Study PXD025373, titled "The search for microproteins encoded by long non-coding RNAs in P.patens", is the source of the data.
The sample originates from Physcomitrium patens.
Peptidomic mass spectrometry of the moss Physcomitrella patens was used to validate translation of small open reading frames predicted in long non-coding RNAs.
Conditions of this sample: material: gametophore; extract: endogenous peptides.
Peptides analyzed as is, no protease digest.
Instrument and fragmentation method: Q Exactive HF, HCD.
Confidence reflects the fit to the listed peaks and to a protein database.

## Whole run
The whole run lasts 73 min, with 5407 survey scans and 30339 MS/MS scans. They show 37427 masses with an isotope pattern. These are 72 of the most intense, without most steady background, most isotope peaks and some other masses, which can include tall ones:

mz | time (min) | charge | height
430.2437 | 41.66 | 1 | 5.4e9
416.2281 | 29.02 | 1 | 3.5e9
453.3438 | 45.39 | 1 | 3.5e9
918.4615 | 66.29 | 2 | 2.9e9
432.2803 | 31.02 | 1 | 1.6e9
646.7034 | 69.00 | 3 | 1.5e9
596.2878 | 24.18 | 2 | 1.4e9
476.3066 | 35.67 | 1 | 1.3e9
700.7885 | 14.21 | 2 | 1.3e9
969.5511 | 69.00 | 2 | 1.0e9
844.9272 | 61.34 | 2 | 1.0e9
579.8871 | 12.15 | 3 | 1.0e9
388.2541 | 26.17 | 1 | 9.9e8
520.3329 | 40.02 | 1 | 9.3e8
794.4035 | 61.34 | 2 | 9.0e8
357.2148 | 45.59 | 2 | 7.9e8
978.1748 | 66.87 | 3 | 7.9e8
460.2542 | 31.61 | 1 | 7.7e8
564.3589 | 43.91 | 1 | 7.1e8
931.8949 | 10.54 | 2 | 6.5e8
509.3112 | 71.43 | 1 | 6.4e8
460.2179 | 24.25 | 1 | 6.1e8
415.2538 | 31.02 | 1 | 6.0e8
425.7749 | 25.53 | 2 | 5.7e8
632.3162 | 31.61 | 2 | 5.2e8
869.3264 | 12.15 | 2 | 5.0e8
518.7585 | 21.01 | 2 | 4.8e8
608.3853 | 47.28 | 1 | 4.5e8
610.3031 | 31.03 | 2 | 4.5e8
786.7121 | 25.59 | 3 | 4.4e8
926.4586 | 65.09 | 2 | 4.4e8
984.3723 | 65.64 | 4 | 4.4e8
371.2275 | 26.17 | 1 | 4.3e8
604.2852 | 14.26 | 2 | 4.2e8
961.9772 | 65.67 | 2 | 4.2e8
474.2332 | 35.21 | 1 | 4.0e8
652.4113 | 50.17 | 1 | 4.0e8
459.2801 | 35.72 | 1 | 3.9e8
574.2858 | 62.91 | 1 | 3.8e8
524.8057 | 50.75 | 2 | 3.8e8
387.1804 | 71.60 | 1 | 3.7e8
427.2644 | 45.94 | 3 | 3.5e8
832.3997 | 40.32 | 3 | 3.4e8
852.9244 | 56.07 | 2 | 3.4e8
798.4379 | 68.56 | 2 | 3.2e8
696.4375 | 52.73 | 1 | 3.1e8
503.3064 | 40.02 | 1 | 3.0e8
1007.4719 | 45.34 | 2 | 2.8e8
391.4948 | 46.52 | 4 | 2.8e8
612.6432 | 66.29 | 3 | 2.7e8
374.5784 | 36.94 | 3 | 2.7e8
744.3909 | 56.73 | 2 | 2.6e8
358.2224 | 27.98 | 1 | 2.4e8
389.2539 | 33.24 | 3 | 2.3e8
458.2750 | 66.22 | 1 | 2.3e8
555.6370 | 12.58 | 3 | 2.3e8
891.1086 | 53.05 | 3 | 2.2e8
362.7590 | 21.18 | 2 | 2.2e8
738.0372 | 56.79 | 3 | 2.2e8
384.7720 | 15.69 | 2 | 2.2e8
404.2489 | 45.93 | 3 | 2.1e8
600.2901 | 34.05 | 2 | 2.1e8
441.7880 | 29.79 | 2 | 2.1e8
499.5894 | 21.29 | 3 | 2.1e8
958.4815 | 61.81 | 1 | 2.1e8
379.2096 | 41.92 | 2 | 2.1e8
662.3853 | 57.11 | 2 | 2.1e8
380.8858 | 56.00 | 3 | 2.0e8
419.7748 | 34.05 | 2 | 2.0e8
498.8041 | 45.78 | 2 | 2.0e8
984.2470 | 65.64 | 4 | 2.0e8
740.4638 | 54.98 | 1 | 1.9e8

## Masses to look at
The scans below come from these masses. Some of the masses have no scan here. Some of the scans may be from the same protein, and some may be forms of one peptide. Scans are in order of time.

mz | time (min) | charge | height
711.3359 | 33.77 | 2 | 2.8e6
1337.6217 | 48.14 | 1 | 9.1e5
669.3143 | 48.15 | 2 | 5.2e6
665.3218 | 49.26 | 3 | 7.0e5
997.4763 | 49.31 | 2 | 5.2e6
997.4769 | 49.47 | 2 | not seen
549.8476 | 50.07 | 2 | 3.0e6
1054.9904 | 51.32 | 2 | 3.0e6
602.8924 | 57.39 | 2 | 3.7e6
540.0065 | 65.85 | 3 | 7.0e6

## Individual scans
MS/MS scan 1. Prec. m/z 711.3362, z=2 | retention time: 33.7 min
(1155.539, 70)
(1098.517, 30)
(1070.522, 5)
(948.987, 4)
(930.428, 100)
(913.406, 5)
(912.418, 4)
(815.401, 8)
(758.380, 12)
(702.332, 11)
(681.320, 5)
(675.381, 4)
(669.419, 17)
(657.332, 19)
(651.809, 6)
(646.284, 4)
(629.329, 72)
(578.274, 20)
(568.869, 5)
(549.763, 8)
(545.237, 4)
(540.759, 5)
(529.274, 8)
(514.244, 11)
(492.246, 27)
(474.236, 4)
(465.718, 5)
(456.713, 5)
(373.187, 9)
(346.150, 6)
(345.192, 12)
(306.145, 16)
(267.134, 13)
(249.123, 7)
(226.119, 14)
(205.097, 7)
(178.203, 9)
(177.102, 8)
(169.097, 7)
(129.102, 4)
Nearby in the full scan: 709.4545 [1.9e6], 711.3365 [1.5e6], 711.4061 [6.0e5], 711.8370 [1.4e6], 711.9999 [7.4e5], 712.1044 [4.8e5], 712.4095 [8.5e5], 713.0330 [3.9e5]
Fragment annotation: 267.134 = y2 +FT; 492.246 = y5 +PAG; 529.274 = b5; 657.332 = b6 +Q; 758.380 = b7 +T; 815.401 = b8 +G; 930.428 = b9 +D; 465.718 = b9++; 514.244 = b10++ +P; 1098.517 = b11 +A; 549.763 = b11++; 1155.539 = b12 +G; 578.274 = b12++; 651.809 = b13++ +F; 249.123 = y2-H2O; 306.145 = y3-H2O; 474.236 = y5-H2O; 646.284 = y7-H2O; 912.418 = b9-H2O; 913.406 = b9-NH3; 456.713 = b9-H2O++; 540.759 = b11-H2O++; 1070.522 = a11; 702.332 = p-H2O++; 169.097 = internal PA; 177.102 = internal GF-CO; 205.097 = internal GF; 226.119 = internal PAG; 373.187 = internal PAGF
Candidates:
#1 RDSGLQTGDPAGFT, probability 99%
From: PSI-K (LOC112280125, A0A2K1KU02)

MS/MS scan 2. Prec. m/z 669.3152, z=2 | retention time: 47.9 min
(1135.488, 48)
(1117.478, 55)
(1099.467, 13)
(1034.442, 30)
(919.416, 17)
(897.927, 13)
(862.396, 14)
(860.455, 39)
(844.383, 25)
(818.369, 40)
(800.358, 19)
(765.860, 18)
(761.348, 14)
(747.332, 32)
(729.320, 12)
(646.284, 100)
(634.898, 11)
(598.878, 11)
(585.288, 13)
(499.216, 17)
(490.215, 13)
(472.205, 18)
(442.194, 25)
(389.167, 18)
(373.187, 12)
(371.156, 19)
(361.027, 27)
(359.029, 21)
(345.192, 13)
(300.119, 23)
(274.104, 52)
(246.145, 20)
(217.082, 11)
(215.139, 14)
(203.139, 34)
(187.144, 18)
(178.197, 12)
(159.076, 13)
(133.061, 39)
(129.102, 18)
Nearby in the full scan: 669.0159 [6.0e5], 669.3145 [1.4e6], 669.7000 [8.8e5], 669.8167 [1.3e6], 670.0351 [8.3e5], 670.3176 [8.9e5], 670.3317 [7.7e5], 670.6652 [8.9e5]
Fragment annotation: 203.139 = y2 +LA; 159.076 = b2 +TG; 274.104 = b3 +D; 371.156 = b4 +P; 442.194 = b5 +A; 499.216 = b6 +G; 646.284 = b7 +F; 747.332 = b8 +T; 818.369 = b9 +A; 919.416 = b10 +T; 1034.442 = b11 +D; 1135.488 = b12 +T; 729.320 = b8-H2O; 800.358 = b9-H2O; 1117.478 = b12-H2O; 187.144 = internal TL-CO; 215.139 = internal TL; 217.082 = internal TD; 373.187 = internal PAGF; 389.167 = internal TATD
Candidates:
#1 TGDPAGFTATDTLA, probability 99%
From: PSI-K (LOC112280125, A0A2K1KU02)

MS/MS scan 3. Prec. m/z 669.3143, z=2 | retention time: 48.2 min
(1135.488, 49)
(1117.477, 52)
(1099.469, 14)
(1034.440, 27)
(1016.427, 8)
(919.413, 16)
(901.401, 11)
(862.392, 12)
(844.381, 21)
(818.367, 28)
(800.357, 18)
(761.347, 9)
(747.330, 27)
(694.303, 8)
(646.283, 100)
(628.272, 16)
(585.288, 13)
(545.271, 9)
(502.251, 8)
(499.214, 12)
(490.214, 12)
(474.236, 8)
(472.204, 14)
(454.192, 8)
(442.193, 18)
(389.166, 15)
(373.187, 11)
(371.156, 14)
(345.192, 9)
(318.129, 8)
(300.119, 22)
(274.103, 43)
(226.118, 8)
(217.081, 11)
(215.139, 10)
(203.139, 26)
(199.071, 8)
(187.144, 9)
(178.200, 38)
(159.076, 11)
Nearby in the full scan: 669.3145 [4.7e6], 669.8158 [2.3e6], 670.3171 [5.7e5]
Same precursor as scan 2 and at about the same time. Recurring here: scan 2's b6, b7, b8, b9, b10, b11, b12 and y2.
Fragment annotation: 203.139 = y2 +LA; 159.076 = b2 +TG; 274.103 = b3 +D; 371.156 = b4 +P; 442.193 = b5 +A; 499.214 = b6 +G; 646.283 = b7 +F; 747.330 = b8 +T; 818.367 = b9 +A; 919.413 = b10 +T; 1034.440 = b11 +D; 1135.488 = b12 +T; 502.251 = y5-H2O; 628.272 = b7-H2O; 800.357 = b9-H2O; 901.401 = b10-H2O; 1016.427 = b11-H2O; 1117.477 = b12-H2O; 187.144 = internal TL-CO; 199.071 = internal TD-H2O; 215.139 = internal TL; 217.081 = internal TD; 226.118 = internal PAG; 300.119 = internal TDT-H2O; 318.129 = internal TDT; 373.187 = internal PAGF; 389.166 = internal TATD; 474.236 = internal PAGFT; 545.271 = internal PAGFTA
Candidates:
#1 TGDPAGFTATDTLA, probability 99%
From: PSI-K (LOC112280125, A0A2K1KU02)

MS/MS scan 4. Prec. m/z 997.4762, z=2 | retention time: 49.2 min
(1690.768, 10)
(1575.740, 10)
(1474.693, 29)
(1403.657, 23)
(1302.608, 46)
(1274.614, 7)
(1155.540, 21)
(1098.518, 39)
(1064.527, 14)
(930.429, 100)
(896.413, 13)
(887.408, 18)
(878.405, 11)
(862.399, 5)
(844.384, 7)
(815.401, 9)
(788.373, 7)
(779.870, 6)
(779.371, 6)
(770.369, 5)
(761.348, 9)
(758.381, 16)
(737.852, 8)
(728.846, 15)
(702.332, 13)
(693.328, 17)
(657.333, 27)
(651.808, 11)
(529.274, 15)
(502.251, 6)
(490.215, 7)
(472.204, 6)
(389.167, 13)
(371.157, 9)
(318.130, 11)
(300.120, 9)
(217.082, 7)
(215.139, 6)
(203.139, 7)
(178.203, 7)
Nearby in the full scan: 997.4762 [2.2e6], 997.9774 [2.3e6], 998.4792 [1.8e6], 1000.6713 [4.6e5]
Against scan 1, the neutral mass is about 572.28 Da heavier. The peaks in common include scan 1's b5, b6, b7, b8, b9, b11, b12 and b13++. Shifted by that mass: that scan's y5 to 1064.527 (y11 here).
Fragment annotation: 203.139 = y2 +LA; 1064.527 = y11; 529.274 = b5; 657.333 = b6 +Q; 758.381 = b7 +T; 815.401 = b8 +G; 930.429 = b9 +D; 1098.518 = b11 +PA; 1155.540 = b12 +G; 1302.608 = b13 +F; 651.808 = b13++; 1403.657 = b14 +T; 702.332 = b14++; 1474.693 = b15 +A; 737.852 = b15++; 1575.740 = b16 +T; 788.373 = b16++; 1690.768 = b17 +D; 896.413 = b18++ +T; 502.251 = y5-H2O; 693.328 = b14-H2O++; 728.846 = b15-H2O++; 779.371 = b16-H2O++; 887.408 = b18-H2O++; 1274.614 = a13; 215.139 = internal TL; 217.082 = internal TD; 300.120 = internal TDT-H2O; 318.130 = internal TDT; 371.157 = internal TGDP; 389.167 = internal TATD; 779.870 = b16-H2O++ iso1
Candidates:
#1 RDSGLQTGDPAGFTATDTLA, probability 99%
From: PSI-K (LOC112280125, A0A2K1KU02)

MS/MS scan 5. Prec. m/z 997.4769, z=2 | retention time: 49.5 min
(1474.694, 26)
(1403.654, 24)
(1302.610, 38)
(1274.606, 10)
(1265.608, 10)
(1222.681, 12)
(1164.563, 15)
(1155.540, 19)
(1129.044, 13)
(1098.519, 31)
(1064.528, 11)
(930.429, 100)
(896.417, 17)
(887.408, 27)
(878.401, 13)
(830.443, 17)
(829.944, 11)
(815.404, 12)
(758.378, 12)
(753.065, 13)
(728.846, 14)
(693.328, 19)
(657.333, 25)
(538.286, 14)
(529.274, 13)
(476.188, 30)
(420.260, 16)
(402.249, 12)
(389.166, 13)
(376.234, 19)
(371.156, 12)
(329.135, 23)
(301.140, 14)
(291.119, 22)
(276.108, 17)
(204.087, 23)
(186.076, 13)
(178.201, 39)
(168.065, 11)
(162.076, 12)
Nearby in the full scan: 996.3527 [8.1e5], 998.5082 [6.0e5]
Same precursor as scan 4 and at about the same time. Shared peaks include scan 4's b9, b11, b12, b13, b14, b15, b18++ and y11.
Fragment annotation: 1064.528 = y11; 529.274 = b5; 657.333 = b6 +Q; 758.378 = b7 +T; 815.404 = b8 +G; 930.429 = b9 +D; 1098.519 = b11 +PA; 1155.540 = b12 +G; 1302.610 = b13 +F; 1403.654 = b14 +T; 1474.694 = b15 +A; 896.417 = b18++ +TDT; 693.328 = b14-H2O++; 728.846 = b15-H2O++; 887.408 = b18-H2O++; 1274.606 = a13; 371.156 = internal TGDP; 389.166 = internal TATD
Candidates:
#1 RDSGLQTGDPAGFTATDTLA, probability 99%
From: PSI-K (LOC112280125, A0A2K1KU02)

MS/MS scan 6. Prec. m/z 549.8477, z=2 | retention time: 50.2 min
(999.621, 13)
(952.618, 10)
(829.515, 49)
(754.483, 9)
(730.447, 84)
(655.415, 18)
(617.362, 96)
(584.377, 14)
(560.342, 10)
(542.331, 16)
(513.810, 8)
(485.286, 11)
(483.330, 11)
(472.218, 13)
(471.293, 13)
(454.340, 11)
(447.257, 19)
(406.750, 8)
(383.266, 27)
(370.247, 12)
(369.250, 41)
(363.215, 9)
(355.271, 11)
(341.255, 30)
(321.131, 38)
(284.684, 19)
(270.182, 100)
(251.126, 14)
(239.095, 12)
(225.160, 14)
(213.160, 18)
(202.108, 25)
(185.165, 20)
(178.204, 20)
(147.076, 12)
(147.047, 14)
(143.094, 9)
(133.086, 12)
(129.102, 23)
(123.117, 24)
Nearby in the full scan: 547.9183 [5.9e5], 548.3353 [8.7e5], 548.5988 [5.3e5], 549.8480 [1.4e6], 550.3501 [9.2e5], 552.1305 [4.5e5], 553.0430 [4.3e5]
Fragment annotation: 147.076 = y2 +AG; 447.257 = y5 +KAT; 560.342 = y6 +L; 617.362 = y7 +G; 730.447 = y8 +L; 829.515 = y9 +V; 999.621 = y11 +GI; 270.182 = b3 +VGI; 369.250 = b4 +V; 952.618 = b10; 542.331 = y6-H2O; 406.750 = y9-NH3++; 129.102 = a2; 341.255 = a4; 185.165 = internal IV-CO; 213.160 = internal IV; 370.247 = internal GLKA; 383.266 = internal GIVL
Candidates:
#1 VGIVLGLKATAG, probability 99%
From: PSI-K (LOC112280125, A0A2K1KU02)

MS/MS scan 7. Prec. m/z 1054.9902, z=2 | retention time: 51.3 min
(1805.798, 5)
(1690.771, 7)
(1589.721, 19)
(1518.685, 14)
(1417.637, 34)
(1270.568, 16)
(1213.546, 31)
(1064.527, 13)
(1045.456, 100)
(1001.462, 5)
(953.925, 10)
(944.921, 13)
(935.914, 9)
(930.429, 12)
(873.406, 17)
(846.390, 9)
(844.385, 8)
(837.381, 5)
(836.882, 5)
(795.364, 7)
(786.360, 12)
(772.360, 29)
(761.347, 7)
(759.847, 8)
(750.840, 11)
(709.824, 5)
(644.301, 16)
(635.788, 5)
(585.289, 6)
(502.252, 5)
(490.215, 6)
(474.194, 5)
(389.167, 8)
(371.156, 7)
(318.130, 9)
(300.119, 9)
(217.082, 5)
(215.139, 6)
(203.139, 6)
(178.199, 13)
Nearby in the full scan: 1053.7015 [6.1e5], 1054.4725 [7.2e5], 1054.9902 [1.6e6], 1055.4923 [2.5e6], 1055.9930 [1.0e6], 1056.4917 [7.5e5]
Relative to scan 5, the neutral mass is about 115.03 Da heavier. The peaks in common include that scan's y11. Moved by the same mass: scan 5's b5 to 644.301 (b6 here), b6 to 772.360 (b7 here), b7 to 873.406 (b8 here), b8 to 930.429 (b9 here), b9 to 1045.456 (b10 here).
Fragment annotation: 203.139 = y2 +LA; 1064.527 = y11; 474.194 = b4; 644.301 = b6 +GL; 772.360 = b7 +Q; 873.406 = b8 +T; 930.429 = b9 +G; 1045.456 = b10 +D; 1213.546 = b12 +PA; 1270.568 = b13 +G; 635.788 = b13++; 1417.637 = b14 +F; 1518.685 = b15 +T; 759.847 = b15++; 1589.721 = b16 +A; 795.364 = b16++; 1690.771 = b17 +T; 1805.798 = b18 +D; 953.925 = b19++ +T; 502.252 = y5-H2O; 750.840 = b15-H2O++; 786.360 = b16-H2O++; 836.882 = b17-H2O++; 837.381 = b17-NH3++; 944.921 = b19-H2O++; 1001.462 = b20-H2O++; 215.139 = internal TL; 217.082 = internal TD; 300.119 = internal TDT-H2O; 318.130 = internal TDT; 371.156 = internal TGDP; 389.167 = internal TATD
Candidates:
#1 DRDSGLQTGDPAGFTATDTLA, probability 99%
From: PSI-K (LOC112280125, A0A2K1KU02)

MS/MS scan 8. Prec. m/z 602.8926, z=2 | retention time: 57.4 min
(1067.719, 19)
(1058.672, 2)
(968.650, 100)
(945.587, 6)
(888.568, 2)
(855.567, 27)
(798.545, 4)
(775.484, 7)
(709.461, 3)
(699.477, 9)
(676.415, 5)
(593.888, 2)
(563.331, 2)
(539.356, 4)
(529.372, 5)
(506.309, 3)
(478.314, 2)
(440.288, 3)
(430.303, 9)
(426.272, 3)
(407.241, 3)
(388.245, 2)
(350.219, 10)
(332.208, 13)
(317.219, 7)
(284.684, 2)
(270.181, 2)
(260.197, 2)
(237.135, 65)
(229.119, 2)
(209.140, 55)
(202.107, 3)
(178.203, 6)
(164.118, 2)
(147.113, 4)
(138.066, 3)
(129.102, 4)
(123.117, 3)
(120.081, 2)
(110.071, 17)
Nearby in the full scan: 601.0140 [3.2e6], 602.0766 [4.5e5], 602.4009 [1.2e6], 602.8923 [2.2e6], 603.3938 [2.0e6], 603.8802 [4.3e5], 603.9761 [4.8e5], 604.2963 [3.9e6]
Fragment annotation: 147.113 = y1 +K; 260.197 = y2 +L; 317.219 = y3 +G; 430.303 = y4 +L; 529.372 = y5 +V; 699.477 = y7 +GI; 798.545 = y8 +V; 855.567 = y9 +G; 968.650 = y10 +I; 1067.719 = y11 +V; 237.135 = b2 +HV; 350.219 = b3 +I; 407.241 = b4 +G; 506.309 = b5 +V; 563.331 = b6 +G; 676.415 = b7 +I; 775.484 = b8 +V; 388.245 = b8++; 888.568 = b9 +L; 945.587 = b10 +G; 1058.672 = b11 +L; 129.102 = y1-H2O; 332.208 = b3-H2O; 209.140 = a2; 478.314 = a5; 593.888 = p-H2O++; 270.181 = internal VIG; 110.071 = immonium H
Candidates:
#1 HVIGVGIVLGLK, probability 99%
From: PSI-K (LOC112280125, A0A2K1KU02)

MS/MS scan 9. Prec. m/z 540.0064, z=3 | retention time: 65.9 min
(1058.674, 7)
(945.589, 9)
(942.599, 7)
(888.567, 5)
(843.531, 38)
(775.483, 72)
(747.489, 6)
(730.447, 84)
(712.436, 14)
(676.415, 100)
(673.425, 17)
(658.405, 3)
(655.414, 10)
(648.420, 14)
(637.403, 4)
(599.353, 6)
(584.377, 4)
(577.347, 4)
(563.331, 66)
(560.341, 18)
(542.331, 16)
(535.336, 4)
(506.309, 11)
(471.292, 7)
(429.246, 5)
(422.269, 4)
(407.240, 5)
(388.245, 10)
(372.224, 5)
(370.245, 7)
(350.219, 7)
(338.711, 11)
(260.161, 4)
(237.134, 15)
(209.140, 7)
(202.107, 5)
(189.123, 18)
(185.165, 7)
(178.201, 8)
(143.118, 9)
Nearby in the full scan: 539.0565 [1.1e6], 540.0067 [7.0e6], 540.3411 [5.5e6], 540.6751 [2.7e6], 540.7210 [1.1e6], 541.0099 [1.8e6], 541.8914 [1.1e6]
Against scan 8, this peptide measures about 413.23 Da heavier. Shared peaks include scan 8's b5, b6, b7, b8, b8++, b9, b10 and b11. Shifted by that mass: that scan's y1 to 560.341 (y6 here), y2 to 673.425 (y7 here), y3 to 730.447 (y8 here), y4 to 843.531 (y9 here), y5 to 942.599 (y10 here).
Fragment annotation: 189.123 = y2 +GL; 260.161 = y3 +A; 560.341 = y6 +KAT; 673.425 = y7 +L; 730.447 = y8 +G; 843.531 = y9 +L; 422.269 = y9++; 942.599 = y10 +V; 237.134 = b2 +HV; 350.219 = b3 +I; 407.240 = b4 +G; 506.309 = b5 +V; 563.331 = b6 +G; 676.415 = b7 +I; 338.711 = b7++; 775.483 = b8 +V; 388.245 = b8++; 888.567 = b9 +L; 945.589 = b10 +G; 1058.674 = b11 +L; 542.331 = y6-H2O; 655.414 = y7-H2O; 712.436 = y8-H2O; 658.405 = b7-H2O; 209.140 = a2; 535.336 = a6; 648.420 = a7; 747.489 = a8; 370.245 = internal GLKA; 372.224 = internal KATA
Candidates:
#1 HVIGVGIVLGLKATAGL, probability 99%
From: PSI-K (LOC112280125, A0A2K1KU02)

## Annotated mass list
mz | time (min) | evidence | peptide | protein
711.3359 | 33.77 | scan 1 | RDSGLQTGDPAGFT | PSI-K (A0A2K1KU02)
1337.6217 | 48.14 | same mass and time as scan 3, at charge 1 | TGDPAGFTATDTLA | PSI-K (A0A2K1KU02)
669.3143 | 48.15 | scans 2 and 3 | TGDPAGFTATDTLA | PSI-K (A0A2K1KU02)
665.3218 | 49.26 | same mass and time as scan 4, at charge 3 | RDSGLQTGDPAGFTATDTLA | PSI-K (A0A2K1KU02)
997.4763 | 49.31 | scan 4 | RDSGLQTGDPAGFTATDTLA | PSI-K (A0A2K1KU02)
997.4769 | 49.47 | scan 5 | RDSGLQTGDPAGFTATDTLA | PSI-K (A0A2K1KU02)
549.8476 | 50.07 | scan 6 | VGIVLGLKATAG | PSI-K (A0A2K1KU02)
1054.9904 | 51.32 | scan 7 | DRDSGLQTGDPAGFTATDTLA | PSI-K (A0A2K1KU02)
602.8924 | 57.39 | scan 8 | HVIGVGIVLGLK | PSI-K (A0A2K1KU02)
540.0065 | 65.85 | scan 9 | HVIGVGIVLGLKATAGL | PSI-K (A0A2K1KU02)

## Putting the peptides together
- Scans 1, 2, 3, 4, 5, 6, 7, 8 and 9: 7 peptides of PSI-K (LOC112280125, A0A2K1KU02). These scans cover residues 90-110 and 116-132 of its 132 residues.